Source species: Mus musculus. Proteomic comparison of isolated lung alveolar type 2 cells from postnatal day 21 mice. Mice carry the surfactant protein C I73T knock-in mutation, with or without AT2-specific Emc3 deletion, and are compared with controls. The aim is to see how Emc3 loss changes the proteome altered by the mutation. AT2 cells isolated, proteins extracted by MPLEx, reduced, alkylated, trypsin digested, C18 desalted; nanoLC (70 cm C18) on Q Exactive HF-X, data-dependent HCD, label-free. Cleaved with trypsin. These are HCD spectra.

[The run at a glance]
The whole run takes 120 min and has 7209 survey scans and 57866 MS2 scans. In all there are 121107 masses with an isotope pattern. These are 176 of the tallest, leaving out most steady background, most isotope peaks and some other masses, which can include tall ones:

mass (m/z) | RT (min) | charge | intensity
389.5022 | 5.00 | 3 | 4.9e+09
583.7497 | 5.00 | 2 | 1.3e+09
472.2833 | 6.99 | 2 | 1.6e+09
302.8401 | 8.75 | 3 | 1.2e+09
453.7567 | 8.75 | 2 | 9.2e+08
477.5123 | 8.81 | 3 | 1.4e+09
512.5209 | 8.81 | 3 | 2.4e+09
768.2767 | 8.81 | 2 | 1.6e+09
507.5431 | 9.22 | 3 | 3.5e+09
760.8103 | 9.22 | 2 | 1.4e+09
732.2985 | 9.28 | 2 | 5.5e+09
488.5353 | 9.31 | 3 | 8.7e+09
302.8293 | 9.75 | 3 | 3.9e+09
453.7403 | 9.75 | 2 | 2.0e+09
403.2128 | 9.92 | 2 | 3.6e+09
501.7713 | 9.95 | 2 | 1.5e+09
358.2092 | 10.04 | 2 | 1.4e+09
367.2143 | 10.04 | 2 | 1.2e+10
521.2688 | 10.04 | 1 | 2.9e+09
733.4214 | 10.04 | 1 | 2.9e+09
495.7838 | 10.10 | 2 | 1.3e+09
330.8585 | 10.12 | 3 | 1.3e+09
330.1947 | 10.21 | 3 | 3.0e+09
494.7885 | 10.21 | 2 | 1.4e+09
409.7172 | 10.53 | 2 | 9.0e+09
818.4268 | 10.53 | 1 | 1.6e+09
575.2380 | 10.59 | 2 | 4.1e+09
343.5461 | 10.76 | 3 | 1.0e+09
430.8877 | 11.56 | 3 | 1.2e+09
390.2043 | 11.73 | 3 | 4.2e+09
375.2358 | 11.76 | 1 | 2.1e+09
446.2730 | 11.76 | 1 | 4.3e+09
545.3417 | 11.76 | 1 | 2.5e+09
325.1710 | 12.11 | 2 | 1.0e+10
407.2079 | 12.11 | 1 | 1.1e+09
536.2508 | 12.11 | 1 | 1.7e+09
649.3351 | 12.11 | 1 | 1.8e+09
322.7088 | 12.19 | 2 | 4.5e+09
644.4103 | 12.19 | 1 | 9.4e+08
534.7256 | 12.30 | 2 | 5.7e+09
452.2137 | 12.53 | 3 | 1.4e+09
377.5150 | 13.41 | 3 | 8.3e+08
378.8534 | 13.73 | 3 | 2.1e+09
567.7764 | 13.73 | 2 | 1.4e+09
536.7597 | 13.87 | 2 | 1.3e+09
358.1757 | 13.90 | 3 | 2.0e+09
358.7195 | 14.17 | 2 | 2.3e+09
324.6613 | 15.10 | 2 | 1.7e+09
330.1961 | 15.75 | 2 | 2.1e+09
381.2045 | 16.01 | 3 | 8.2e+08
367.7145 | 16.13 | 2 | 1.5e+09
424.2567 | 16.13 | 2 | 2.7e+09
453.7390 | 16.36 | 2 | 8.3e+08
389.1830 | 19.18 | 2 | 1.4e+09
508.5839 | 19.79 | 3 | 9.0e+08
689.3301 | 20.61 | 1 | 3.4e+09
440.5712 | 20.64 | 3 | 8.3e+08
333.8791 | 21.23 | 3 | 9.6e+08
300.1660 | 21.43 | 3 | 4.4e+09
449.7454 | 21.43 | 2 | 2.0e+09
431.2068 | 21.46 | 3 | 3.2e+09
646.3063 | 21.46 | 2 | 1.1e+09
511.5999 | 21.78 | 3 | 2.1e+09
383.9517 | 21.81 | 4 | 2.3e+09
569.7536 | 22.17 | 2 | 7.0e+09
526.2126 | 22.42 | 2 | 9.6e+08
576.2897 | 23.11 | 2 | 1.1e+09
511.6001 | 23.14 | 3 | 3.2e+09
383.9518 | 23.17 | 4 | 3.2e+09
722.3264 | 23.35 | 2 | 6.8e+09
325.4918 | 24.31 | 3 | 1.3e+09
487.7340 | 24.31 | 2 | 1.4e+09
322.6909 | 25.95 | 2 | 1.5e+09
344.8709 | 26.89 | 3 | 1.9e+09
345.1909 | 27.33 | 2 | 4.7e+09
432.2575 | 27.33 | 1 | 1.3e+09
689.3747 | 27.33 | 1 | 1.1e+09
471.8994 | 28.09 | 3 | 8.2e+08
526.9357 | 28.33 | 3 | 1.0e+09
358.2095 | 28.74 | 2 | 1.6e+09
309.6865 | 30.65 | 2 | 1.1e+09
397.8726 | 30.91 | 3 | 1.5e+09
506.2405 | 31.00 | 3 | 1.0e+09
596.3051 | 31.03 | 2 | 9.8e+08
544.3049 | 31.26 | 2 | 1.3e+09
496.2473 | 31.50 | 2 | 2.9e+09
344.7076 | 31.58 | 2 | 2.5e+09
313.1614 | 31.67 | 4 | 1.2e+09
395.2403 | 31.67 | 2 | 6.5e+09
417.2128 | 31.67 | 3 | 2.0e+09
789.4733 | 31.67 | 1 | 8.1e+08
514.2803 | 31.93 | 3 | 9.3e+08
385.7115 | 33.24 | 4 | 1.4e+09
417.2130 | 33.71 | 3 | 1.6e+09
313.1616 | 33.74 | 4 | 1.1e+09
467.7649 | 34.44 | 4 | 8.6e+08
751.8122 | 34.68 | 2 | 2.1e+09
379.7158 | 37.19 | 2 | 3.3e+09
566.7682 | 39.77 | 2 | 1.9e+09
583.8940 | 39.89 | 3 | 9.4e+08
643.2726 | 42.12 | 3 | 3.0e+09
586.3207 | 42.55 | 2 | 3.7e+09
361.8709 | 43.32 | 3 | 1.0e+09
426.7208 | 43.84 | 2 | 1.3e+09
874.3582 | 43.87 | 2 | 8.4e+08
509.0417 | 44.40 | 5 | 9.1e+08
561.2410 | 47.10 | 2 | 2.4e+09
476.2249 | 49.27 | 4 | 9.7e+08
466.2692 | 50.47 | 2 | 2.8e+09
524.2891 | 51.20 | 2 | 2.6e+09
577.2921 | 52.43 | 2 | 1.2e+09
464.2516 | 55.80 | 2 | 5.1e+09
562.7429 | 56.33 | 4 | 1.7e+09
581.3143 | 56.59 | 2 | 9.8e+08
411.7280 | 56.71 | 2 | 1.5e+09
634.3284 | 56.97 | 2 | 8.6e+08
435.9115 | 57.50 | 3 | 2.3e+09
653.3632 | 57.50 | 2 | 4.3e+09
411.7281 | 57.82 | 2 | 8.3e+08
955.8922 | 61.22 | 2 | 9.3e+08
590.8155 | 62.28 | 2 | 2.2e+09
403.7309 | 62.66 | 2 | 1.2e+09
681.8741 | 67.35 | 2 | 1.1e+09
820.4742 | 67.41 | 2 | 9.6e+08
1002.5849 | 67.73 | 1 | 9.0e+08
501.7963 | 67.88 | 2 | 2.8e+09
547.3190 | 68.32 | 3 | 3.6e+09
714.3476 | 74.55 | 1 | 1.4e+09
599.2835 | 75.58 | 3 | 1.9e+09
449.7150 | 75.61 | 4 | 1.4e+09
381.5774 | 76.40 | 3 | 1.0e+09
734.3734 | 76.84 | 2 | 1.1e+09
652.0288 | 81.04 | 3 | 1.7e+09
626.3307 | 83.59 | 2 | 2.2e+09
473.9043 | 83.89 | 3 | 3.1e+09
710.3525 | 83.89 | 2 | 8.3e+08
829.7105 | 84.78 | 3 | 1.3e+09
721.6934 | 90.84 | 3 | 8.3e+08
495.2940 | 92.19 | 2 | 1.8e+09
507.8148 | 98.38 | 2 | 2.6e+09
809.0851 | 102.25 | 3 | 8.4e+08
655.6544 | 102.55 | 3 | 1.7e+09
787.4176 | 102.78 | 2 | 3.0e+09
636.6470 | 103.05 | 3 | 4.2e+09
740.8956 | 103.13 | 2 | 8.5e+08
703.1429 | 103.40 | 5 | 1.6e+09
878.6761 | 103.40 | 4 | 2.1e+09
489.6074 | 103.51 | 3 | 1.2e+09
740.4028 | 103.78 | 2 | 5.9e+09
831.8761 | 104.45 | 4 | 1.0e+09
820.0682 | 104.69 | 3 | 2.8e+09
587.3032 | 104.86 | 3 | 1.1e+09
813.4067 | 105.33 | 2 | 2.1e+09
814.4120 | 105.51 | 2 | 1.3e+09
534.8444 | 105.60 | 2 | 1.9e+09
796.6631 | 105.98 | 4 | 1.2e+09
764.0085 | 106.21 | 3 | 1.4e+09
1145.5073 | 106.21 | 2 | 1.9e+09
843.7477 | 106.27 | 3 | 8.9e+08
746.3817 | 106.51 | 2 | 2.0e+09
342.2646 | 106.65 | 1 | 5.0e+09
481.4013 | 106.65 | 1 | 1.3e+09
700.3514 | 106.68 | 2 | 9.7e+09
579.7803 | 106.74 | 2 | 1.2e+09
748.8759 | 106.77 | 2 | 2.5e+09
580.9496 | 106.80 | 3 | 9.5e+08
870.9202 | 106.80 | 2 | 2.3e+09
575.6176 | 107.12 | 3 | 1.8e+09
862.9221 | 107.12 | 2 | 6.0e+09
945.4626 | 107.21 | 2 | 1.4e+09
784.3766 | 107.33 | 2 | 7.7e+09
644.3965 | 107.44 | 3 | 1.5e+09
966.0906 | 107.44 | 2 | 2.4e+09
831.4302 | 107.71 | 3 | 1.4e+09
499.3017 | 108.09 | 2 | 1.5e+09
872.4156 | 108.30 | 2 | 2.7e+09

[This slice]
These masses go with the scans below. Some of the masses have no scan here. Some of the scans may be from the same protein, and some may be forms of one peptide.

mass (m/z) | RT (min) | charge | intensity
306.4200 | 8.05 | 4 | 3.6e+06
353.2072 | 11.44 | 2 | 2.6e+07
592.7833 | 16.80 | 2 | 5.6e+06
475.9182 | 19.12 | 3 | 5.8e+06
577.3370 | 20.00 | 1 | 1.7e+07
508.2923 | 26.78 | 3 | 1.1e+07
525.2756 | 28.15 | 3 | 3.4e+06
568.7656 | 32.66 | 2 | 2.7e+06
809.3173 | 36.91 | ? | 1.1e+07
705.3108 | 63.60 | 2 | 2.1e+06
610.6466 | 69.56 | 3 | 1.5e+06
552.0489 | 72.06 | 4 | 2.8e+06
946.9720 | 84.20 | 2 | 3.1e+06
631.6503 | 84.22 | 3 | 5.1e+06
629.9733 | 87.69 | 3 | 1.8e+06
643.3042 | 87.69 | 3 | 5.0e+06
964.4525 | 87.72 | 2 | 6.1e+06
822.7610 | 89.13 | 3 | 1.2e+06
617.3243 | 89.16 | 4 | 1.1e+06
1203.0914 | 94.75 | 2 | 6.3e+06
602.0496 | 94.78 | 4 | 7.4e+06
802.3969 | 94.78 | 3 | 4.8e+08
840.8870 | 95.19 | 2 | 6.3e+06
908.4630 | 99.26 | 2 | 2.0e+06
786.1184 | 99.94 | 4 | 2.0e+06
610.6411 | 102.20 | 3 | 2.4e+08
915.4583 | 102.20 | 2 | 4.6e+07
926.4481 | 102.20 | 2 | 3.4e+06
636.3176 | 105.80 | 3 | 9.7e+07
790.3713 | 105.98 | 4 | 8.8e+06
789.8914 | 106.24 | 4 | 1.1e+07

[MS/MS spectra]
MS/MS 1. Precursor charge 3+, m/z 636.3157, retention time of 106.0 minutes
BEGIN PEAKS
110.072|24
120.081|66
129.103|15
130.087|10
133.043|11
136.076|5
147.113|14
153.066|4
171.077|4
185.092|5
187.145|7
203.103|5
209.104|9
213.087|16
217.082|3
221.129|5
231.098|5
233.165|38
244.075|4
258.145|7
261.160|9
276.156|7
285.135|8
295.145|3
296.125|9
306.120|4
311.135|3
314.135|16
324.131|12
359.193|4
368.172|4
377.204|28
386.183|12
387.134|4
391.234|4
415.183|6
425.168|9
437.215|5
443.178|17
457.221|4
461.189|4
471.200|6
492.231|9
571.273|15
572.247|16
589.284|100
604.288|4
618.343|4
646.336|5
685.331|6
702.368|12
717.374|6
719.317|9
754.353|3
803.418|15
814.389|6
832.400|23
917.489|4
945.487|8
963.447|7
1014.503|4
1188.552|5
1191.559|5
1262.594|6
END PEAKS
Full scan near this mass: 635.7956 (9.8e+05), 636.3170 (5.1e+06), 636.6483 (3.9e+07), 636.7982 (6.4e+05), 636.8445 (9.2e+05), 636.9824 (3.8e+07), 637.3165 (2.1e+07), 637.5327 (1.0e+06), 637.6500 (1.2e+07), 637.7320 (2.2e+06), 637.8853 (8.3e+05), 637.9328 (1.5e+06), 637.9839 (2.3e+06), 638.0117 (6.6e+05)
Matched peaks: 147.11 = y1 +K | 276.16 = y2 +E | 324.13 = b3 +GEH | 437.22 = b4 +L | 129.10 = y1-H2O | 130.09 = y1-NH3 | 258.15 = y2-H2O | 717.37 = y6-NH3 | 359.19 = y6-NH3²⁺ | 306.12 = b3-H2O | 110.07 = imm H
Proposed peptides:
1) GEHLLHEPMEDSKKEK - 80%

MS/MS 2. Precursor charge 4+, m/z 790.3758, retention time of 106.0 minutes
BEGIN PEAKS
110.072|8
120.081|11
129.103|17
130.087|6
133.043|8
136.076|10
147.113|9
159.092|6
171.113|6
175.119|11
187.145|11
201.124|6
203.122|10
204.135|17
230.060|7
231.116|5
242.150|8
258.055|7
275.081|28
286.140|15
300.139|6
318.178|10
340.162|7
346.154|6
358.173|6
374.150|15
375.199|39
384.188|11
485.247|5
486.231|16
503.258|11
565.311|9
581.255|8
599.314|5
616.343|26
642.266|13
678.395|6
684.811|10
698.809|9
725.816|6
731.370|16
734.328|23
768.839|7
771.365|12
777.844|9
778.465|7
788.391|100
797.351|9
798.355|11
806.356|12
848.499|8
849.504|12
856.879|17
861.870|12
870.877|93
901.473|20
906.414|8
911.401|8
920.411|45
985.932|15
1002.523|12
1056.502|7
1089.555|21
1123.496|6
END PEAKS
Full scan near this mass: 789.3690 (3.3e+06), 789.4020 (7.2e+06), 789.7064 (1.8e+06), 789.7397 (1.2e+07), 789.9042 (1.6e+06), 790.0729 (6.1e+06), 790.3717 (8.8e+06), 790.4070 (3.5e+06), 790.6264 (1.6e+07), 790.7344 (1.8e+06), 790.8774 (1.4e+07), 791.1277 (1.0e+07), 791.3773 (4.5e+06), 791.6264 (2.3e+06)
Matched peaks: 147.11 = y1 +K | 204.14 = y2 +G | 318.18 = y3 +N | 375.20 = y4 +G | 503.26 = y5 +Q | 616.34 = y6 +L | 731.37 = y7 +D | 788.39 = y8 +G | 901.47 = y9 +L | 1002.52 = y10 +T | 1089.56 = y11 +S | 275.08 = b2 +C(cam)N | 374.15 = b3 +V | 798.36 = b7 | 1123.50 = b10 +TSH | 642.27 = b11²⁺ +C(cam) | 698.81 = b12²⁺ +L | 734.33 = b13²⁺ +A | 777.84 = b14²⁺ +S | 806.36 = b15²⁺ +G | 870.88 = b16²⁺ +E | 920.41 = b17²⁺ +V | 985.93 = b18²⁺ +M | 129.10 = y1-H2O | 130.09 = y1-NH3 | 358.17 = y4-NH3 | 486.23 = y5-NH3 | 599.31 = y6-NH3 | 771.37 = y8-NH3 | 258.06 = b2-NH3 | 725.82 = b13-NH3²⁺ | 768.84 = b14-H2O²⁺ | 797.35 = b15-H2O²⁺ | 861.87 = b16-H2O²⁺ | 911.40 = b17-H2O²⁺ | 133.04 = a1 | 346.15 = a3 | 171.11 = int LG | 201.12 = int SL | 203.12 = int VM-CO | 231.12 = int VM | 242.15 = int LQ | 286.14 = int GEV | 110.07 = imm H
Proposed peptides:
1) C(cam)NVSSLHTSHC(cam)LASGEVMVSTLGDLQGNGK - 99%
Source protein: Methanethiol oxidase (Selenbp1, P17563)

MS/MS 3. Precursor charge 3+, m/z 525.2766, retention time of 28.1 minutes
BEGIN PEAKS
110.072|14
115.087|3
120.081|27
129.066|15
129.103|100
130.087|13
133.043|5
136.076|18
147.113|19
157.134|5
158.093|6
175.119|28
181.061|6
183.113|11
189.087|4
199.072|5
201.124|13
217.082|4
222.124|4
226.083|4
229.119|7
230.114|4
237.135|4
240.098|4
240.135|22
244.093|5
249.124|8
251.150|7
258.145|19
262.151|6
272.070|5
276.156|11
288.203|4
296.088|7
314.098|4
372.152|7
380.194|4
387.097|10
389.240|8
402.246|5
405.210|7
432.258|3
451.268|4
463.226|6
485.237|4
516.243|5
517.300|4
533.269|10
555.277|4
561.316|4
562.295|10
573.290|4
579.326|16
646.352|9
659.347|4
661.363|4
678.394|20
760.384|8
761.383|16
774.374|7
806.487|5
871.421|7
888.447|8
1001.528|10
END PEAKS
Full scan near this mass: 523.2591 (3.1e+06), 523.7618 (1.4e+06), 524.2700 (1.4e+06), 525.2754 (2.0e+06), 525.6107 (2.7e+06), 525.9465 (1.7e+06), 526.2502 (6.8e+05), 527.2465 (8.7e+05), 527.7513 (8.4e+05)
Matched peaks: 147.11 = y1 +K | 276.16 = y2 +E | 389.24 = y3 +L | 517.30 = y4 +Q | 760.38 = y6 +NE | 888.45 = y7 +Q | 1001.53 = y8 +L | 229.12 = b2 +ID | 573.29 = b5 +SEK | 129.10 = y1-H2O | 130.09 = y1-NH3 | 258.15 = y2-H2O | 871.42 = y7-NH3 | 555.28 = b5-H2O | 201.12 = a2 | 372.15 = int QNE | 485.24 = int LQNE
Proposed peptides:
1) IDSEKLQNEQLEK - 99%
Source protein: Nucleoprotein TPR (Tpr, F6ZDS4)

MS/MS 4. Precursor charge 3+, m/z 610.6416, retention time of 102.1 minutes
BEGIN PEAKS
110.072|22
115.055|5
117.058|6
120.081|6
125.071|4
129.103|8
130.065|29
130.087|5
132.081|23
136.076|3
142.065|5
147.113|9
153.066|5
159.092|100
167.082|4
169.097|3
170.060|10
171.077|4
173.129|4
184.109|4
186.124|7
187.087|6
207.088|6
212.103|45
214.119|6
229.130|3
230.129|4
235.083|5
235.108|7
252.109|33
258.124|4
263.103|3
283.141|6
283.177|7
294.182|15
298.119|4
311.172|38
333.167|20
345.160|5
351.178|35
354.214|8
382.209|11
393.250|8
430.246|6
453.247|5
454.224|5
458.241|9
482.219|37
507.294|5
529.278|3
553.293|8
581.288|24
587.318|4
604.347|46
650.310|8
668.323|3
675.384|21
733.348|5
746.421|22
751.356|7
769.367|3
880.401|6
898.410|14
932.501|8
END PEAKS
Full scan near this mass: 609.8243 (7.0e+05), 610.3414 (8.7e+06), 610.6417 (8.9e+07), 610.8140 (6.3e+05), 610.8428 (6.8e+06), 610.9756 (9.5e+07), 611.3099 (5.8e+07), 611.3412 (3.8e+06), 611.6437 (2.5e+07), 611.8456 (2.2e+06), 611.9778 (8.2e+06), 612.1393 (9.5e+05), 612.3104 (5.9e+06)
Matched peaks: 147.11 = y1 +K | 294.18 = y2 +F | 393.25 = y3 +V | 507.29 = y4 +N | 604.35 = y5 +P | 675.38 = y6 +A | 746.42 = y7 +A | 932.50 = y8 +W | 252.11 = b2 +HN | 351.18 = b3 +V | 482.22 = b4 +M | 581.29 = b5 +V | 668.32 = b6 +S | 769.37 = b7 +T | 898.41 = b8 +E | 129.10 = y1-H2O | 130.09 = y1-NH3 | 587.32 = y5-NH3 | 458.24 = y8-NH3²⁺ | 235.08 = b2-NH3 | 333.17 = b3-H2O | 650.31 = b6-H2O | 751.36 = b7-H2O | 880.40 = b8-H2O | 454.22 = a4 | 553.29 = a5 | 169.10 = int AP | 184.11 = int PN-CO | 186.12 = int NV-CO | 212.10 = int PN | 214.12 = int NV | 230.13 = int WA-CO | 258.12 = int WA | 283.14 = int APN | 311.17 = int PNV | 345.16 = int NVM | 382.21 = int APNV | 110.07 = imm H | 120.08 = imm F | 159.09 = imm W
Proposed peptides:
1) HNVMVSTEWAAPNVFK - 99%
Source protein: Methanethiol oxidase (Selenbp1, P17563) (or a close relative)

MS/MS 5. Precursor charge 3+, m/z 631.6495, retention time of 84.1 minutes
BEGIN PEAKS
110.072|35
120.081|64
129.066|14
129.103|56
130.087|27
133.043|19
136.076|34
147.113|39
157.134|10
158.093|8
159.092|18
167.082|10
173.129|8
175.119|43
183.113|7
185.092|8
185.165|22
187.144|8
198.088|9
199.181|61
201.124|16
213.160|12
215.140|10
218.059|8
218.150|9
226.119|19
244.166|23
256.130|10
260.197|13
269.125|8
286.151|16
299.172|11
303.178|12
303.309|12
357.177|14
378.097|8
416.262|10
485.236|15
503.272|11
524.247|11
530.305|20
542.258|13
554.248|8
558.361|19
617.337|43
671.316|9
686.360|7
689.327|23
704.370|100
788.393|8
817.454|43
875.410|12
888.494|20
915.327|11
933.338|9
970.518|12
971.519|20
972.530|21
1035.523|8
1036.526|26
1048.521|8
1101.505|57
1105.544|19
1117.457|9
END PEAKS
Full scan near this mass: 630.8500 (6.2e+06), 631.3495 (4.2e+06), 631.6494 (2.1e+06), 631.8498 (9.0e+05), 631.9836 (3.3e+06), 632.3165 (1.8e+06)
Matched peaks: 175.12 = y1 +R | 303.18 = y2 +Q | 416.26 = y3 +I | 530.31 = y4 +N | 617.34 = y5 +S | 704.37 = y6 +S | 817.45 = y7 +L | 888.49 = y8 +A | 1048.52 = y9 +C(cam) | 1105.54 = y10 +G | 185.09 = b2 +PS | 256.13 = b3 +A | 357.18 = b4 +T | 485.24 = b5 +Q | 542.26 = b6 +G | 689.33 = b7 +F | 788.39 = b8 +V | 158.09 = y1-NH3 | 286.15 = y2-NH3 | 686.36 = y6-H2O | 167.08 = b2-H2O | 524.25 = b6-H2O | 671.32 = b7-H2O | 173.13 = int LS-CO | 183.11 = int LS-H2O | 201.12 = int LS | 218.06 = int GC(cam) | 120.08 = imm F | 133.04 = imm C(cam)
Proposed peptides:
1) PSATQGFVGC(cam)ALSSNIQR - 99%
Source protein: Methanethiol oxidase (Selenbp1, P17563) (or a close relative)

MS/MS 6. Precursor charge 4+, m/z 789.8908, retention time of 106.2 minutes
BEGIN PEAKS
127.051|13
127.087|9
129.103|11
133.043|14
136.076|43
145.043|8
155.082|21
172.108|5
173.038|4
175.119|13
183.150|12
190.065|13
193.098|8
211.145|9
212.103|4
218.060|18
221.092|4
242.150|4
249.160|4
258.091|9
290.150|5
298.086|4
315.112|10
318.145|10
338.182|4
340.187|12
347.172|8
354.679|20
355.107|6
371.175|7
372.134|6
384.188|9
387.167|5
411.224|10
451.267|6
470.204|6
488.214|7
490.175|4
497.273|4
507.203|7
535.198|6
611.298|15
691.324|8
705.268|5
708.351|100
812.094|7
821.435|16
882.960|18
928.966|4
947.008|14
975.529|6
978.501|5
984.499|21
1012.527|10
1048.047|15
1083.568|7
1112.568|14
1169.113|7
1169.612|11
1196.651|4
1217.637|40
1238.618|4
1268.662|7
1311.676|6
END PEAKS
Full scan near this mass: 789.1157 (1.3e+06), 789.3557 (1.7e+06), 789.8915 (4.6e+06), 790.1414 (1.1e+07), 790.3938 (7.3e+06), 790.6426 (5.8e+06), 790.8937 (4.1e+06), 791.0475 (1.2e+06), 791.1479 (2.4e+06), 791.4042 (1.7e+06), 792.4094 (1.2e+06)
Matched peaks: 175.12 = y1 +R | 338.18 = y2 +Y | 451.27 = y3 +I | 611.30 = y4 +C(cam) | 708.35 = y5 +P | 354.68 = y5²⁺ | 821.44 = y6 +L | 411.22 = y6²⁺ | 984.50 = y7 +Y | 1083.57 = y8 +V | 1196.65 = y9 +I | 882.96 = y14²⁺ | 947.01 = y15²⁺ +K | 1012.53 = y16²⁺ +M | 1048.05 = y17²⁺ +A | 1112.57 = y18²⁺ +E | 1169.11 = y19²⁺ +L | 1217.64 = y20²⁺ +P | 812.09 = y20³⁺ | 1311.68 = y22²⁺ +ST | 218.06 = b2 +C(cam)G | 315.11 = b3 +P | 372.13 = b4 +G | 535.20 = b5 +Y | 691.32 = y5-NH3 | 705.27 = b7-H2O | 133.04 = a1 | 190.07 = a2 | 507.20 = a5 | 127.09 = int GP-CO | 155.08 = int GP | 183.15 = int PL-CO | 193.10 = int GY-CO | 211.15 = int PL | 212.10 = int GPG | 221.09 = int GY | 258.09 = int PC(cam) | 318.15 = int PGY | 340.19 = int PLE | 371.18 = int LPC(cam) | 136.08 = imm Y | 1169.61 = y19²⁺ M+1
Proposed peptides:
1) C(cam)GPGYSTPLEAMKGPREEIVYLPC(cam)IYR - 99%
Source protein: Methanethiol oxidase (Selenbp1, P17563)

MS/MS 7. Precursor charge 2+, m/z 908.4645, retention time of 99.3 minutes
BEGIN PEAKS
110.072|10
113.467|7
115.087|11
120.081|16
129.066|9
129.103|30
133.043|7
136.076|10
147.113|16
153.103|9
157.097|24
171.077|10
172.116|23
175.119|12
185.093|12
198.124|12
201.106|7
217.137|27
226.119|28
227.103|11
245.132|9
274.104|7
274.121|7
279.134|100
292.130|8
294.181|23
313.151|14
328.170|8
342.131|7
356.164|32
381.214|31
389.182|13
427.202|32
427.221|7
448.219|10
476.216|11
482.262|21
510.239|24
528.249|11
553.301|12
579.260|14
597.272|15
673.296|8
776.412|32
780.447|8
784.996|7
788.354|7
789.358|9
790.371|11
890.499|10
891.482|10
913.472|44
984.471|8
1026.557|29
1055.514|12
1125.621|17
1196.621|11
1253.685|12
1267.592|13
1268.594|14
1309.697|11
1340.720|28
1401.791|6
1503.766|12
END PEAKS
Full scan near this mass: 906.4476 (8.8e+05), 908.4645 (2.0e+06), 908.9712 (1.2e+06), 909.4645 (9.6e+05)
Matched peaks: 279.13 = y2 +PY | 776.41 = y6 | 913.47 = y7 +H | 1026.56 = y8 +I | 1125.62 = y9 +V | 1253.69 = y10 +Q | 1340.72 = y11 +S | 1503.77 = y12 +Y | 185.09 = b2 +SP | 313.15 = b3 +Q | 476.22 = b4 +Y | 790.37 = b7 +SQV | 1196.62 = b10 +IHR | 1309.70 = b11 +L | 673.30 = b6-H2O | 157.10 = a2 | 448.22 = a4 | 389.18 = int PQY | 110.07 = imm H | 136.08 = imm Y
Proposed peptides:
1) SPQYSQVIHRLPMPY - 99%
Source protein: Methanethiol oxidase (Selenbp1, P17563) (or a close relative)

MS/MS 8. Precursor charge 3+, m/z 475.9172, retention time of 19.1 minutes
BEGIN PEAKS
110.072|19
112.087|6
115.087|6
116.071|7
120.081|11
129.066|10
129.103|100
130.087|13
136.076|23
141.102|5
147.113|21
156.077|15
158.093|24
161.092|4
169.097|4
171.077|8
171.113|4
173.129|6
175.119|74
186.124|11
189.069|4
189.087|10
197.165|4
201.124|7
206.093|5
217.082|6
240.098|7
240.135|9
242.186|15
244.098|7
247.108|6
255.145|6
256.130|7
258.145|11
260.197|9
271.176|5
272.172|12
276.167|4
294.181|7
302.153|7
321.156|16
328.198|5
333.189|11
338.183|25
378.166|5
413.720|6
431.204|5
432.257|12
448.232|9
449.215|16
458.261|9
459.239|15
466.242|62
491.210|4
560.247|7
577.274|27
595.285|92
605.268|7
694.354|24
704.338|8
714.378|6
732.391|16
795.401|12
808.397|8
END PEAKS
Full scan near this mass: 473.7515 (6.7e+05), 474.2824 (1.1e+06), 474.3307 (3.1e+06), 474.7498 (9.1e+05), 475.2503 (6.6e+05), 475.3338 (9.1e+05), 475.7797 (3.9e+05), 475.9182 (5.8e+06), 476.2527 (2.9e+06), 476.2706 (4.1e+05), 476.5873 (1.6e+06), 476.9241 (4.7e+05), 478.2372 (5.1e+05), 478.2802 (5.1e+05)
Matched peaks: 175.12 = y1 +R | 338.18 = y2 +Y | 466.24 = y3 +Q | 595.29 = y4 +E | 694.35 = y5 +V | 808.40 = y6 +N | 242.19 = b2 +LK | 732.39 = b7 | 158.09 = y1-NH3 | 321.16 = y2-NH3 | 448.23 = y3-H2O | 449.22 = y3-NH3 | 577.27 = y4-H2O | 714.38 = b7-H2O | 161.09 = int TS-CO | 171.08 = int TS-H2O | 189.09 = int TS | 112.09 = imm R-NH3 | 136.08 = imm Y
Proposed peptides:
1) LKTSTSNVEQYR - 98%
Source protein: Nucleoprotein TPR (Tpr, F6ZDS4)

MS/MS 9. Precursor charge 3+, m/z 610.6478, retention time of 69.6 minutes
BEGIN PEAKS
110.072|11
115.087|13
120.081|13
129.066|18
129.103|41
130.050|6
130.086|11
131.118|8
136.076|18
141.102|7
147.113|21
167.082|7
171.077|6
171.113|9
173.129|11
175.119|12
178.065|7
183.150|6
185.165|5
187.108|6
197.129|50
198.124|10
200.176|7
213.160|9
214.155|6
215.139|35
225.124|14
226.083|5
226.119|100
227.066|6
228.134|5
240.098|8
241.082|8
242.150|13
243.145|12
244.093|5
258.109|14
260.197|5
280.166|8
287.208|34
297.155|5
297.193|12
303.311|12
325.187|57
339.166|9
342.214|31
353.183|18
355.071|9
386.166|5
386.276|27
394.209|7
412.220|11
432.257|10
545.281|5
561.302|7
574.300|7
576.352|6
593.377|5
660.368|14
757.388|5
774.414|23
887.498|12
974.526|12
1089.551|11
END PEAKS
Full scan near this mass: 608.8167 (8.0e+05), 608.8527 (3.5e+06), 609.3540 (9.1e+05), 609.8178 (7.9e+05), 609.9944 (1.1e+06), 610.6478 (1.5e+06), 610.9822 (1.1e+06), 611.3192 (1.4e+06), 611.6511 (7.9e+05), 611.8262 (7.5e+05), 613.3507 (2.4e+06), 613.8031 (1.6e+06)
Matched peaks: 147.11 = y1 +K | 432.26 = y3 +RE | 561.30 = y4 +E | 660.37 = y5 +V | 774.41 = y6 +N | 887.50 = y7 +L | 974.53 = y8 +S | 1089.55 = y9 +D | 545.28 = y9²⁺ | 129.10 = y1-H2O | 130.09 = y1-NH3 | 757.39 = y6-NH3 | 225.12 = b2-H2O | 353.18 = b3-H2O | 215.14 = a2
Proposed peptides:
1) ELQELQDSLNVEREK - 98%
Source protein: Nucleoprotein TPR (Tpr, F6ZDS4)

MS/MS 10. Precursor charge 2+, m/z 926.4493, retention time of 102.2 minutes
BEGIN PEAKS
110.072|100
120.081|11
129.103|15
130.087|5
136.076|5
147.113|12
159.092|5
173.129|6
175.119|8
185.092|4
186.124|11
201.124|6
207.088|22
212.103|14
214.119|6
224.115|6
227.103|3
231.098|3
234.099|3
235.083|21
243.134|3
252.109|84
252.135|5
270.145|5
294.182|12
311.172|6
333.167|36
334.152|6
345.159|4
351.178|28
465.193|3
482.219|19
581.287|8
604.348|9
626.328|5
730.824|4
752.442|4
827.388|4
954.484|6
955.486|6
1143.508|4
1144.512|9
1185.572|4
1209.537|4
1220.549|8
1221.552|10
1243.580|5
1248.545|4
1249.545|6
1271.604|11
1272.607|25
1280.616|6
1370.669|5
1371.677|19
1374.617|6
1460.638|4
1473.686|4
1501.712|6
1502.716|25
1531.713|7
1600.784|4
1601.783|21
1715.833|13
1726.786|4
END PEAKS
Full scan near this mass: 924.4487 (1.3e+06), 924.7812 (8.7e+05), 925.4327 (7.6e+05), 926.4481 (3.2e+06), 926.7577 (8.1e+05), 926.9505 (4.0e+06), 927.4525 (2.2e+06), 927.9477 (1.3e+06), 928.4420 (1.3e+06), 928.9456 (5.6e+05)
Matched peaks: 147.11 = y1 +K | 294.18 = y2 +F | 604.35 = y5 +PNV | 1271.60 = y11 | 1370.67 = y12 +V | 1501.71 = y13 +M | 1600.78 = y14 +V | 252.11 = b2 +HN | 351.18 = b3 +V | 482.22 = b4 +M | 581.29 = b5 +V | 1248.55 = b11 | 129.10 = y1-H2O | 130.09 = y1-NH3 | 234.10 = b2-H2O | 235.08 = b2-NH3 | 333.17 = b3-H2O | 334.15 = b3-NH3 | 465.19 = b4-NH3 | 224.12 = a2 | 1220.55 = a11 | 186.12 = int NV-CO | 212.10 = int PN | 214.12 = int NV | 311.17 = int PNV | 345.16 = int NVM | 110.07 = imm H | 120.08 = imm F | 159.09 = imm W | 1221.55 = a11 M+1
Proposed peptides:
1) HNVMVSTEWAAPNVFK + a sodium ion in place of a proton (+21.982 Da) (site open) - 40%
Source protein: Methanethiol oxidase (Selenbp1, P17563) (or a close relative), if the peptide is right

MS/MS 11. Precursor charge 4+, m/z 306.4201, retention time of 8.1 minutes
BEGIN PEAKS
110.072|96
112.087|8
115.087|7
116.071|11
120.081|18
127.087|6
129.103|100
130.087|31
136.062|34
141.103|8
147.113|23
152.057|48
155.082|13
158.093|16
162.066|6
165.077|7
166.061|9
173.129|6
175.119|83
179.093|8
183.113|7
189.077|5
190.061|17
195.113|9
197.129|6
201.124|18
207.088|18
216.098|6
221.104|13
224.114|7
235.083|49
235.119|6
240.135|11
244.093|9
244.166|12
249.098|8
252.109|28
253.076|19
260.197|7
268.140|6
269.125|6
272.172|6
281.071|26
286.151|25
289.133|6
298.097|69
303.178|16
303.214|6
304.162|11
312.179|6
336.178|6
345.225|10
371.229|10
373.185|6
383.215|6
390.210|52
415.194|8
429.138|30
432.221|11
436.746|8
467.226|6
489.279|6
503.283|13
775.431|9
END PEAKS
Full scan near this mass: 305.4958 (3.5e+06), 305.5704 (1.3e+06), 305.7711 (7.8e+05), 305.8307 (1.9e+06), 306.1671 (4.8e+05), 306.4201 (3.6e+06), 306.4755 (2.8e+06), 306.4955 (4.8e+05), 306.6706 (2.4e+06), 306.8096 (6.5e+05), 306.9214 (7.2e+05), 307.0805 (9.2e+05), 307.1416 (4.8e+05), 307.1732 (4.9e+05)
Matched peaks: 147.11 = y1 +K | 260.20 = y2 +L | 503.28 = y4 +DQ | 775.43 = y7 +GSK | 436.75 = y8²⁺ +P | 129.10 = y1-H2O | 130.09 = y1-NH3 | 371.23 = y3-NH3 | 110.07 = imm H
Proposed peptides:
1) VNHPGSKDQLK - 99%
Source protein: Nucleobindin-2 (Nucb2, P81117)

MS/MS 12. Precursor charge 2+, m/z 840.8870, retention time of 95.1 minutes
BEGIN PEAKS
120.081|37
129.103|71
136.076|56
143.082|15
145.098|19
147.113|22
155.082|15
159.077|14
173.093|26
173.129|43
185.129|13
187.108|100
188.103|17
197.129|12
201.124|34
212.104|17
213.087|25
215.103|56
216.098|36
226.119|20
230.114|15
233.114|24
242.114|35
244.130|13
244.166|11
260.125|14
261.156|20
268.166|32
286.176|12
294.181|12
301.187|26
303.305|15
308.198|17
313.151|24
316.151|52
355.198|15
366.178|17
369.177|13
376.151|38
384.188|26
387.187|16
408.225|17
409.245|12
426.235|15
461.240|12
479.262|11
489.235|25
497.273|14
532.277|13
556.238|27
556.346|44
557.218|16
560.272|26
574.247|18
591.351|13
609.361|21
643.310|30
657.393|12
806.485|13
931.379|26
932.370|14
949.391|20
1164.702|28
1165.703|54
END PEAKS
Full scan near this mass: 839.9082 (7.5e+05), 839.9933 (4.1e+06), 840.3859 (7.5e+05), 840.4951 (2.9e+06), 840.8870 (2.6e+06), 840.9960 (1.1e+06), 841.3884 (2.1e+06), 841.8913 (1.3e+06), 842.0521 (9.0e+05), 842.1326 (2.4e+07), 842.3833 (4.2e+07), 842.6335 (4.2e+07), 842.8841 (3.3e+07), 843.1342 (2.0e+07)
Matched peaks: 233.11 = y2 +VD | 216.10 = b2 +NT | 574.25 = b6 | 949.39 = b9 +PDY | 215.10 = y2-H2O | 556.24 = b6-H2O | 557.22 = b6-NH3 | 931.38 = b9-H2O | 932.37 = b9-NH3 | 188.10 = a2 | 136.08 = imm Y
Proposed peptides:
1) NTGTEAPDYLATVDVD - 70%
Source protein: Methanethiol oxidase (Selenbp1, P17563) (or a close relative), if the peptide is right

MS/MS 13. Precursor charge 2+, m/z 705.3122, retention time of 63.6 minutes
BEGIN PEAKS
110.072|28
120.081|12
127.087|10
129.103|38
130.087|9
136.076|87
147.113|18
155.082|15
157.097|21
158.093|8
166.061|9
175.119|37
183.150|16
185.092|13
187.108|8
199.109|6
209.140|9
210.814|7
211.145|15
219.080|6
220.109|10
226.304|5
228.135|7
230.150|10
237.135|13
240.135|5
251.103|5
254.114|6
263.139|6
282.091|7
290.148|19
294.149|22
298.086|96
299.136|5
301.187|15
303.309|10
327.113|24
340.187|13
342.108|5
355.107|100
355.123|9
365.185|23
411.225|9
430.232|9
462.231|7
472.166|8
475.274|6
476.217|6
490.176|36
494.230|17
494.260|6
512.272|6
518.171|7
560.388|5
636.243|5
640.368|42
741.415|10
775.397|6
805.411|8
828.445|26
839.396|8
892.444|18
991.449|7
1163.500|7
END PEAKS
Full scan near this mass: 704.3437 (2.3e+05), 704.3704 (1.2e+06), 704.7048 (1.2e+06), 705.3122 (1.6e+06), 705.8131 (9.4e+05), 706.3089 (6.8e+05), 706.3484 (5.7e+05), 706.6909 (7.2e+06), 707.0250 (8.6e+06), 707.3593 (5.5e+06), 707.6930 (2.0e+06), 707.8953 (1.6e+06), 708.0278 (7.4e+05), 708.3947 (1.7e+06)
Matched peaks: 147.11 = y1 +K | 294.15 = y2 +M(ox) | 365.19 = y3 +A | 494.23 = y4 +E | 805.41 = y7 +TPL | 892.44 = y8 +S | 298.09 = b3 +C(pyrocam)GP | 355.11 = b4 +G | 518.17 = b5 +Y | 129.10 = y1-H2O | 130.09 = y1-NH3 | 230.15 = y2-CH4SO | 301.19 = y3-CH4SO | 430.23 = y4-CH4SO | 476.22 = y4-H2O | 640.37 = y6-CH4SO | 741.42 = y7-CH4SO | 828.45 = y8-CH4SO | 327.11 = a4 | 490.18 = a5 | 340.19 = int PLE | 411.23 = int PLEA | 136.08 = imm Y
Proposed peptides:
1) C(pyrocam)GPGYSTPLEAM(ox)K - 70%
Source protein: Methanethiol oxidase (Selenbp1, P17563), if the peptide is right

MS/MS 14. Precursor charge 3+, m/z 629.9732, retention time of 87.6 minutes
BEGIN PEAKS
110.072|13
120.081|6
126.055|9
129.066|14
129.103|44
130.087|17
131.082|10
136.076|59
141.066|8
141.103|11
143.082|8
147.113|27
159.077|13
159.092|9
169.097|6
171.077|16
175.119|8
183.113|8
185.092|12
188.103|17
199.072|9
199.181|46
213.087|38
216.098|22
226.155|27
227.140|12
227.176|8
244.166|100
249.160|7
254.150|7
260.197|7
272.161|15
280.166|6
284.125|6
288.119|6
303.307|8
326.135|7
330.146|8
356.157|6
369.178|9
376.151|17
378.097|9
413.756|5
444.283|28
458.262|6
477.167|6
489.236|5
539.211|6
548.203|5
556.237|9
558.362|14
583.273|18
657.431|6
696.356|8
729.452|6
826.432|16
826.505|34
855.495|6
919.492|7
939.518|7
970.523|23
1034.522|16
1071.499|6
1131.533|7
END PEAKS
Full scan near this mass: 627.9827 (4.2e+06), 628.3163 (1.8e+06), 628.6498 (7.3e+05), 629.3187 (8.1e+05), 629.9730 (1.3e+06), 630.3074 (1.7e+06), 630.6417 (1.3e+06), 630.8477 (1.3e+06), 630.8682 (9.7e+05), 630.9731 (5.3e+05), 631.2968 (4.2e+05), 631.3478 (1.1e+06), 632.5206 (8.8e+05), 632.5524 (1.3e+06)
Matched peaks: 147.11 = y1 +K | 244.17 = y2 +P | 458.26 = y4 +VD | 826.43 = y8 | 939.52 = y9 +L | 216.10 = b2 +NT | 129.10 = y1-H2O | 130.09 = y1-NH3 | 226.16 = y2-H2O | 227.14 = y2-NH3 | 199.07 = b2-NH3 | 356.16 = b4-H2O | 556.24 = b6-H2O | 188.10 = a2 | 254.15 = int AT(-h2o)V | 284.13 = int APD | 288.12 = int GTE | 369.18 = int AT(-h2o)VD | 376.15 = int PDY | 489.24 = int PDYL | 136.08 = imm Y
Proposed peptides:
1) NTGTEAPDYLAT(-h2o)VDVDPK - 15%
2) NTGTEAPDYLATVD(-h2o)VDPK - 15%
Source protein: Methanethiol oxidase (Selenbp1, P17563) (or a close relative), if the peptide is right

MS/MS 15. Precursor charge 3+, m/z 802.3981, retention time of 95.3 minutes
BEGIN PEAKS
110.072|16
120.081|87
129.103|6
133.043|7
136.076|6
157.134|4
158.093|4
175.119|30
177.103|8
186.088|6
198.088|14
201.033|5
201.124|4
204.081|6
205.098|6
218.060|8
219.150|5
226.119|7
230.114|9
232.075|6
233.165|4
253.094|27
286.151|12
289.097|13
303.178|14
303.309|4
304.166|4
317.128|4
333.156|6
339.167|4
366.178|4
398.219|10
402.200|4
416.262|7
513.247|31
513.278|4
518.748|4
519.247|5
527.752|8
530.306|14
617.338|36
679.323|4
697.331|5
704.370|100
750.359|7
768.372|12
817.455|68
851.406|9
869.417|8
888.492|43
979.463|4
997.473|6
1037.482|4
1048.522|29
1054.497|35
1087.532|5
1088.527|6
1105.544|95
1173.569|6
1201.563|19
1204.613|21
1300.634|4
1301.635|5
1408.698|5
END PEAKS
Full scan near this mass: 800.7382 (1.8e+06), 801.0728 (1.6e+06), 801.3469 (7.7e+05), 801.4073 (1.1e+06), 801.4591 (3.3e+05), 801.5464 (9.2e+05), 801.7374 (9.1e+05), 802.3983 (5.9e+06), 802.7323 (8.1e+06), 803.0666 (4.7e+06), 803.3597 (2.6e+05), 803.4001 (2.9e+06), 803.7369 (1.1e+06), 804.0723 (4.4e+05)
Against scan 5, this peptide measures about 512.25 Da heavier. Shared peaks include scan 5's y3, y4, y5, y6, y7, y8, y9 and y10. Moved by the same mass: that scan's b2 to 697.33 (b6 here), b3 to 768.37 (b7 here), b4 to 869.42 (b8 here), b5 to 997.47 (b9 here), b6 to 1054.50 (b10 here).
Matched peaks: 175.12 = y1 +R | 303.18 = y2 +Q | 416.26 = y3 +I | 530.31 = y4 +N | 617.34 = y5 +S | 704.37 = y6 +S | 817.46 = y7 +L | 888.49 = y8 +A | 1048.52 = y9 +C(cam) | 1105.54 = y10 +G | 1204.61 = y11 +V | 1408.70 = y13 +GF | 398.22 = b3 +FLH | 513.25 = b4 +D | 697.33 = b6 +PS | 768.37 = b7 +A | 869.42 = b8 +T | 997.47 = b9 +Q | 1054.50 = b10 +G | 527.75 = b10²⁺ | 1201.56 = b11 +F | 1300.63 = b12 +V | 851.41 = b16²⁺ | 158.09 = y1-NH3 | 286.15 = y2-NH3 | 513.28 = y4-NH3 | 1087.53 = y10-H2O | 1088.53 = y10-NH3 | 750.36 = b7-H2O | 979.46 = b9-H2O | 518.75 = b10-H2O²⁺ | 233.17 = a2 | 1173.57 = a11 | 177.10 = int GF-CO | 186.09 = int QG | 201.12 = int LS | 204.08 = int C(cam)A-CO | 205.10 = int GF | 218.06 = int GC(cam) | 230.11 = int TQ | 232.08 = int C(cam)A | 253.09 = int HD | 289.10 = int GC(cam)A | 304.17 = int GFV | 317.13 = int VGC(cam) | 333.16 = int QGF | 366.18 = int LHD | 402.20 = int LSSN | 110.07 = imm H | 120.08 = imm F | 133.04 = imm C(cam) | 519.25 = b10-H2O²⁺ M+1 | 1301.64 = b12 M+1
Proposed peptides:
1) FLHDPSATQGFVGC(cam)ALSSNIQR - 99%
Source protein: Methanethiol oxidase (Selenbp1, P17563) (or a close relative)

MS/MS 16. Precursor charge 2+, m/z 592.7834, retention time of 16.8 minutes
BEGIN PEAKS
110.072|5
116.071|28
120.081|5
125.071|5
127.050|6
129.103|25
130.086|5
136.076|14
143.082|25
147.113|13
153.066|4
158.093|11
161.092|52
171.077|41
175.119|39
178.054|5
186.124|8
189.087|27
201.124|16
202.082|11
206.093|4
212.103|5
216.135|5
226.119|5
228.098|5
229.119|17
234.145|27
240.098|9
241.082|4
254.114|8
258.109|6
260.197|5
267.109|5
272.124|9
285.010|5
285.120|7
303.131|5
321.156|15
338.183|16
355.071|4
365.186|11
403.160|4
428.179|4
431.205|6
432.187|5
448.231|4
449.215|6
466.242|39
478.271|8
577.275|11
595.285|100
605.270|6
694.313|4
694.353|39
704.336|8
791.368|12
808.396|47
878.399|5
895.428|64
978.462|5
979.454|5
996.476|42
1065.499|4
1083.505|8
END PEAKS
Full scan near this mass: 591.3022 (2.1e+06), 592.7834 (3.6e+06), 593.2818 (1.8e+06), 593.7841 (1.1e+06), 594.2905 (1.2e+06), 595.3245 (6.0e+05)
Relative to scan 8, this peptide measures about 241.18 Da lighter. Recurring here: that scan's y1, y2, y3, y4, y5 and y6.
Matched peaks: 175.12 = y1 +R | 338.18 = y2 +Y | 466.24 = y3 +Q | 595.29 = y4 +E | 694.35 = y5 +V | 808.40 = y6 +N | 895.43 = y7 +S | 996.48 = y8 +T | 1083.51 = y9 +S | 189.09 = b2 +TS | 158.09 = y1-NH3 | 321.16 = y2-NH3 | 448.23 = y3-H2O | 449.22 = y3-NH3 | 577.28 = y4-H2O | 791.37 = y6-NH3 | 878.40 = y7-NH3 | 978.46 = y8-H2O | 979.45 = y8-NH3 | 1065.50 = y9-H2O | 171.08 = b2-H2O | 272.12 = b3-H2O | 161.09 = a2 | 201.12 = int VE-CO | 202.08 = int SN | 229.12 = int VE | 240.10 = int EQ-H2O | 258.11 = int EQ | 285.12 = int TSN-H2O | 303.13 = int TSN | 136.08 = imm Y
Proposed peptides:
1) TSTSNVEQYR - 99%
Source protein: Nucleoprotein TPR (Tpr, F6ZDS4)

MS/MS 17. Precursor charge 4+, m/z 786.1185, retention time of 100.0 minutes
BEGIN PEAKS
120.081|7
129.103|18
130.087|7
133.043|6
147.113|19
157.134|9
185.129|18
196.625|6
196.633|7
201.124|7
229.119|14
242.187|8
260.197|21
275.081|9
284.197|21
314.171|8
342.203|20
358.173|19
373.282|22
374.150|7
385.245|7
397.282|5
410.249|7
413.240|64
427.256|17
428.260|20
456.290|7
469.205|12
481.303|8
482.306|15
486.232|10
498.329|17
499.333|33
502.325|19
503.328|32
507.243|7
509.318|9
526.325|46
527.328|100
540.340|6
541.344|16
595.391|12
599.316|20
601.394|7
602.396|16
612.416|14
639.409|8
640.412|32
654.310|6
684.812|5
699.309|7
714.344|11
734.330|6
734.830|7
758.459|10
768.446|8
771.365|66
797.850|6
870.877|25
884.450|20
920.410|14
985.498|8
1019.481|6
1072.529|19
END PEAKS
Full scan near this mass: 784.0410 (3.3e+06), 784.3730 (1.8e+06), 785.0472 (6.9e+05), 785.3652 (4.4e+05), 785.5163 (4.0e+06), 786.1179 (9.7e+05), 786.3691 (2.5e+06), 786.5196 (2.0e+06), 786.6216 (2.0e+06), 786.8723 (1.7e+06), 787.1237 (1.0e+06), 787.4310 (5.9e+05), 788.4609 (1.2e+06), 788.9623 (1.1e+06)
Matched peaks: 147.11 = y1 +K | 358.17 = y4 +GN(-nh3)G | 486.23 = y5 +Q | 599.32 = y6 +L | 714.34 = y7 +D | 771.37 = y8 +G | 884.45 = y9 +L | 985.50 = y10 +T | 1072.53 = y11 +S | 275.08 = b2 +C(cam)N | 374.15 = b3 +V | 734.33 = b13²⁺ | 870.88 = b16²⁺ +SGE | 920.41 = b17²⁺ +V | 129.10 = y1-H2O | 130.09 = y1-NH3 | 469.21 = y5-NH3 | 797.85 = b15-NH3²⁺ | 133.04 = a1 | 734.83 = b13²⁺ M+1
Proposed peptides:
1) C(cam)NVSSLHTSHC(cam)LASGEVMVSTLGDLQGN(-nh3)GK - 35%
Source protein: Methanethiol oxidase (Selenbp1, P17563), if the peptide is right

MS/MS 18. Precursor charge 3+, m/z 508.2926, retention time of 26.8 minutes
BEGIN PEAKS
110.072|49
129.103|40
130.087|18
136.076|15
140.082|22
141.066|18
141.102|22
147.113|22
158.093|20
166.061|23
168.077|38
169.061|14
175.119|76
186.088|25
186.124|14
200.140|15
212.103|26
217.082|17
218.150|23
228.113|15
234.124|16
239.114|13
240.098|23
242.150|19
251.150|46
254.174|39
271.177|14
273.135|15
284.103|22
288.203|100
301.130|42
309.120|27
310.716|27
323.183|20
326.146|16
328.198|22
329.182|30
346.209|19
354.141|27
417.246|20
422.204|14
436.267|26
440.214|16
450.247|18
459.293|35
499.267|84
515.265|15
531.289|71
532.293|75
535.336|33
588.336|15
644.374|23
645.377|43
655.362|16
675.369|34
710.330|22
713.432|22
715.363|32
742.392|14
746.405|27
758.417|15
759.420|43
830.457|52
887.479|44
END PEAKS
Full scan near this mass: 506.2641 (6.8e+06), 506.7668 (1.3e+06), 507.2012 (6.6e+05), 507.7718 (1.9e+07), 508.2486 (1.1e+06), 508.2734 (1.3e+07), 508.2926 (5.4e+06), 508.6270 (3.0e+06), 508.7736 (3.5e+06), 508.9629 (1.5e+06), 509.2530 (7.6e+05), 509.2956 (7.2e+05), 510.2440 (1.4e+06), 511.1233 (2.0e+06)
Matched peaks: 147.11 = y1 +K | 218.15 = y2 +A | 346.21 = y3 +Q | 459.29 = y4 +I | 588.34 = y5 +E | 675.37 = y6 +S | 746.41 = y7 +A | 251.15 = b2 +LH | 436.27 = b3 +K(cam) | 535.34 = b4 +V | 129.10 = y1-H2O | 130.09 = y1-NH3 | 200.14 = y2-H2O | 328.20 = y3-H2O | 329.18 = y3-NH3 | 110.07 = imm H
Proposed peptides:
1) LHK(cam)VIEASEIQAK - 75%
Source protein: Methanethiol oxidase (Selenbp1, P17563) (or a close relative), if the peptide is right

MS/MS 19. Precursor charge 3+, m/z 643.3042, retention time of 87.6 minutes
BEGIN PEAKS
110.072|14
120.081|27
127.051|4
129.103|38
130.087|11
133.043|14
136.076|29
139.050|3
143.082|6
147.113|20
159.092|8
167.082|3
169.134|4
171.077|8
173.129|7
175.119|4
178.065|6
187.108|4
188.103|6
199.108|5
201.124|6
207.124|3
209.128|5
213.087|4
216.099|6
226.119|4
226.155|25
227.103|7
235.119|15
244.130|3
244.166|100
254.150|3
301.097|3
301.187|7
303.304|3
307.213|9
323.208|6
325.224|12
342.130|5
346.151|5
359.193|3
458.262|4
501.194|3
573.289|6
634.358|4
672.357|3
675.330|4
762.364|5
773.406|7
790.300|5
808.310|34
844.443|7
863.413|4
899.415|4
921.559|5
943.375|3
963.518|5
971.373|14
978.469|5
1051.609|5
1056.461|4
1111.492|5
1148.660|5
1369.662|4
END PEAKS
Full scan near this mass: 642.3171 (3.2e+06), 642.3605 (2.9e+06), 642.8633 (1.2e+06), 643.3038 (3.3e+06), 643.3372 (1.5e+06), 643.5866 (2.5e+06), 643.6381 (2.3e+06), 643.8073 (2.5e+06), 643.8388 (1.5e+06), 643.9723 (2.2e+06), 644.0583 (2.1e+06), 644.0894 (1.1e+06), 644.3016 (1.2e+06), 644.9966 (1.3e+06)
Matched peaks: 147.11 = y1 +K | 244.17 = y2 +P | 359.19 = y3 +D | 458.26 = y4 +V | 573.29 = y5 +D | 672.36 = y6 +V | 773.41 = y7 +T | 844.44 = y8 +A | 216.10 = b2 +NT | 808.31 = b8 | 971.37 = b9 +Y | 129.10 = y1-H2O | 130.09 = y1-NH3 | 226.16 = y2-H2O | 790.30 = b8-H2O | 188.10 = a2 | 943.38 = a9 | 173.13 = int TV-CO | 201.12 = int TV | 213.09 = int PD | 136.08 = imm Y
Proposed peptides:
1) NTGTEAPDYLATVDVDPK, carrying a sodium ion in place of a proton (+21.982 Da) at an undetermined site - 90%
Source protein: Methanethiol oxidase (Selenbp1, P17563) (or a close relative)

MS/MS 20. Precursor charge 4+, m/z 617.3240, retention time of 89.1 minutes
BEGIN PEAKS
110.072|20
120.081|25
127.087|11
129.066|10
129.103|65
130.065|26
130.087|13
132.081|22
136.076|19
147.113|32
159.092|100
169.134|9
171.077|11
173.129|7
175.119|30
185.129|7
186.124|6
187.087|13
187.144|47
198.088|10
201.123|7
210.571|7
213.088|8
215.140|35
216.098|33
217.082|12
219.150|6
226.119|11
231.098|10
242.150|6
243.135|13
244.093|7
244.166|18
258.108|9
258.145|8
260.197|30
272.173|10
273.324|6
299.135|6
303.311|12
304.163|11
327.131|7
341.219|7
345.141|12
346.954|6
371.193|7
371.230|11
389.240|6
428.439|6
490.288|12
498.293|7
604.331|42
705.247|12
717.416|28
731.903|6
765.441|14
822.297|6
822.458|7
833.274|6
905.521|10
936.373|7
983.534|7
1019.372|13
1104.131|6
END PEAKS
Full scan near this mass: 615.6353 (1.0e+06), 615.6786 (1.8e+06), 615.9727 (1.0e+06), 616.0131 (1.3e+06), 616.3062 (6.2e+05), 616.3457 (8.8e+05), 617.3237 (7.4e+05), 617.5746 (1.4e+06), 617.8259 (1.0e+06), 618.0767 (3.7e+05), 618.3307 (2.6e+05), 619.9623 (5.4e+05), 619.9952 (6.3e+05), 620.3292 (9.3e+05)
Matched peaks: 147.11 = y1 +K | 260.20 = y2 +L | 389.24 = y3 +E | 490.29 = y4 +T | 604.33 = y5 +N | 717.42 = y6 +L | 243.14 = b2 +LE | 371.19 = b3 +Q | 983.53 = b8 | 129.10 = y1-H2O | 130.09 = y1-NH3 | 371.23 = y3-H2O | 215.14 = a2 | 327.13 = int NTE-H2O | 345.14 = int NTE | 110.07 = imm H | 159.09 = imm W
Proposed peptides:
1) LEQEKELLHNQNSWLNTELK - 90%
Source protein: Nucleoprotein TPR (Tpr, F6ZDS4)

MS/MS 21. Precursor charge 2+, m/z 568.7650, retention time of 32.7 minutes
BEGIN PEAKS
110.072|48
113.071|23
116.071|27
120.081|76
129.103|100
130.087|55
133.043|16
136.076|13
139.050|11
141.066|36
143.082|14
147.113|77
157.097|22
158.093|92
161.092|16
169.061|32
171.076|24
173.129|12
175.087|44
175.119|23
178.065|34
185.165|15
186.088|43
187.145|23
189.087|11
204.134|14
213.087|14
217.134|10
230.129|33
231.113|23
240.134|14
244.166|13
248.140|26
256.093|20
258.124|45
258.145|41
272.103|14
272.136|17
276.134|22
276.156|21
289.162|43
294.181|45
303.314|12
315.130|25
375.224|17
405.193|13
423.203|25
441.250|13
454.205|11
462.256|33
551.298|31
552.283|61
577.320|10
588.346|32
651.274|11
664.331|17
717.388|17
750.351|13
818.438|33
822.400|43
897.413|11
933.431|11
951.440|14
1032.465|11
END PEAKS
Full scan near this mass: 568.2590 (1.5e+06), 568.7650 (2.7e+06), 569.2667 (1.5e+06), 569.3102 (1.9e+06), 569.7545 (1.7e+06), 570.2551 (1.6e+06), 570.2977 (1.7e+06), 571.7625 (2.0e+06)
Matched peaks: 147.11 = y1 +K | 276.16 = y2 +E | 375.22 = y3 +V | 462.26 = y4 +S | 664.33 = y5 +W(ox) | 822.40 = y7 +GT | 951.44 = y8 +E | 186.09 = b2 +NA | 315.13 = b3 +E | 129.10 = y1-H2O | 130.09 = y1-NH3 | 258.15 = y2-H2O | 933.43 = y8-H2O | 169.06 = b2-NH3 | 158.09 = a2
Proposed peptides:
1) NAEGTW(ox)SVEK - 90%
Source protein: Methanethiol oxidase (Selenbp1, P17563)

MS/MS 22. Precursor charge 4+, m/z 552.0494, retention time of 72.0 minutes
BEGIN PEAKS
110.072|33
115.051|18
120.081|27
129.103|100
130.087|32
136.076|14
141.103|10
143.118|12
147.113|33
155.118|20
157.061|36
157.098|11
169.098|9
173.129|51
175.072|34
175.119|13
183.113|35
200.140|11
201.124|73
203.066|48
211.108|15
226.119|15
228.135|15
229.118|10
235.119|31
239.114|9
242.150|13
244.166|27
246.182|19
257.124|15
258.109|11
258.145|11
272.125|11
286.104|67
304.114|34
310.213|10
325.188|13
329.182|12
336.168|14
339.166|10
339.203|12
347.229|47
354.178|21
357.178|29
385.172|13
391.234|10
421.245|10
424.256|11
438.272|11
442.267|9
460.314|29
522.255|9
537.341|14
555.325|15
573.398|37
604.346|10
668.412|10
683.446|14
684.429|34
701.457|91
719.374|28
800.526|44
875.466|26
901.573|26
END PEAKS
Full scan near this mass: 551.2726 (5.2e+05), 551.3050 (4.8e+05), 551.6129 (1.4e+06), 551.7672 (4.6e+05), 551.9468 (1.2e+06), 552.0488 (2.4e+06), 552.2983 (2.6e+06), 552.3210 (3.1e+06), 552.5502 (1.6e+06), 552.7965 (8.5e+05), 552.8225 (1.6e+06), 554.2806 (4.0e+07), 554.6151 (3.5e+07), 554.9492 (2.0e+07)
Matched peaks: 257.12 = y2 +HT | 354.18 = y3 +P | 555.33 = b5 | 668.41 = b6 +I | 239.11 = y2-H2O | 336.17 = y3-H2O | 110.07 = imm H | 120.08 = imm F
Proposed peptides:
1) KLQQGIAPSGPAGELKFEPHT - 60%
Source protein: Nucleobindin-2 (Nucb2, P81117), if the peptide is right
Probable second peptide in the scan: SDTVQLLTVK/2 at m/z 552.32, with 147.11 = y1 | 203.07 = b2 | 246.18 = y2 | 304.11 = b3 | 347.23 = y3 | 460.31 = y4 | 573.40 = y5 | 701.46 = y6 | 800.53 = y7 | 901.57 = y8

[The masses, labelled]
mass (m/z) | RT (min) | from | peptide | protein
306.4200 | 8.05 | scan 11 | VNHPGSKDQLK | Nucb2
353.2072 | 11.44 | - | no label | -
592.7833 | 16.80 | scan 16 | TSTSNVEQYR | Tpr
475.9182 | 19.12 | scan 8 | LKTSTSNVEQYR | Tpr
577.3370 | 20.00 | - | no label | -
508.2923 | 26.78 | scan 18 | LHK(cam)VIEASEIQAK (uncertain) | Selenbp1 (or a close relative), if the peptide is right
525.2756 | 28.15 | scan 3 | IDSEKLQNEQLEK | Tpr
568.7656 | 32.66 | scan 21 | NAEGTW(ox)SVEK | Selenbp1
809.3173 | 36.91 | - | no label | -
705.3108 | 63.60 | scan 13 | C(pyrocam)GPGYSTPLEAM(ox)K (uncertain) | Selenbp1, if the peptide is right
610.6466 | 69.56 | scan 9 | ELQELQDSLNVEREK | Tpr
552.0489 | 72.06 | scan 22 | KLQQGIAPSGPAGELKFEPHT (uncertain) | Nucb2, if the peptide is right
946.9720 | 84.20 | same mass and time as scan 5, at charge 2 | PSATQGFVGC(cam)ALSSNIQR | Selenbp1 (or a close relative)
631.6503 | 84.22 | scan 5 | PSATQGFVGC(cam)ALSSNIQR | Selenbp1 (or a close relative)
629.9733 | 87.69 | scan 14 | NTGTEAPDYLAT(-h2o)VDVDPK (only a guess) | Selenbp1 (or a close relative), if the peptide is right
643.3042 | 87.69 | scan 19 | NTGTEAPDYLATVDVDPK + a sodium ion in place of a proton (+21.982 Da) (site open) | Selenbp1 (or a close relative)
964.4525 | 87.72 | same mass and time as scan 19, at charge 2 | NTGTEAPDYLATVDVDPK and a sodium ion in place of a proton (+21.982 Da), position not fixed by the fragments | Selenbp1 (or a close relative)
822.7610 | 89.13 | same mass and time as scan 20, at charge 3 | LEQEKELLHNQNSWLNTELK | Tpr
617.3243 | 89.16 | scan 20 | LEQEKELLHNQNSWLNTELK | Tpr
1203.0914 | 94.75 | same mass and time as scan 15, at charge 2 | FLHDPSATQGFVGC(cam)ALSSNIQR | Selenbp1 (or a close relative)
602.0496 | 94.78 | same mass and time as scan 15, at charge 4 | FLHDPSATQGFVGC(cam)ALSSNIQR | Selenbp1 (or a close relative)
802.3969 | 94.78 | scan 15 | FLHDPSATQGFVGC(cam)ALSSNIQR | Selenbp1 (or a close relative)
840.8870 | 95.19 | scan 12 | NTGTEAPDYLATVDVD (uncertain) | Selenbp1 (or a close relative), if the peptide is right
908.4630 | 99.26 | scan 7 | SPQYSQVIHRLPMPY | Selenbp1 (or a close relative)
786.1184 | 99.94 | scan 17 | C(cam)NVSSLHTSHC(cam)LASGEVMVSTLGDLQGN(-nh3)GK (only a guess) | Selenbp1, if the peptide is right
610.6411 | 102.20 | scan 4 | HNVMVSTEWAAPNVFK | Selenbp1 (or a close relative)
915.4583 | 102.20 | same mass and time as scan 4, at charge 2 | HNVMVSTEWAAPNVFK | Selenbp1 (or a close relative)
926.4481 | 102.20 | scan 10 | HNVMVSTEWAAPNVFK plus a sodium ion in place of a proton (+21.982 Da), site not determined (only a guess) | Selenbp1 (or a close relative), if the peptide is right
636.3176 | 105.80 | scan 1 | GEHLLHEPMEDSKKEK (uncertain) | -
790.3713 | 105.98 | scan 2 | C(cam)NVSSLHTSHC(cam)LASGEVMVSTLGDLQGNGK | Selenbp1
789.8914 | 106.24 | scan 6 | C(cam)GPGYSTPLEAMKGPREEIVYLPC(cam)IYR | Selenbp1

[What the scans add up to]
- Scans 2, 4, 5, 6, 7, 15, 19 and 21: 8 peptides of Methanethiol oxidase (Selenbp1, P17563). These scans cover residues 8-67, 131-160, 196-211, 255-276 and 280-289 of its 472 residues. 5 of the peptides could also come from a close relative. Scans 10, 12, 13, 14, 17 and 18 may belong here too.
- Scans 3, 8, 9, 16 and 20: 5 peptides of Nucleoprotein TPR (Tpr, F6ZDS4). These scans cover residues 257-276, 761-773, 1029-1040 and 1308-1322 of its 2431 residues.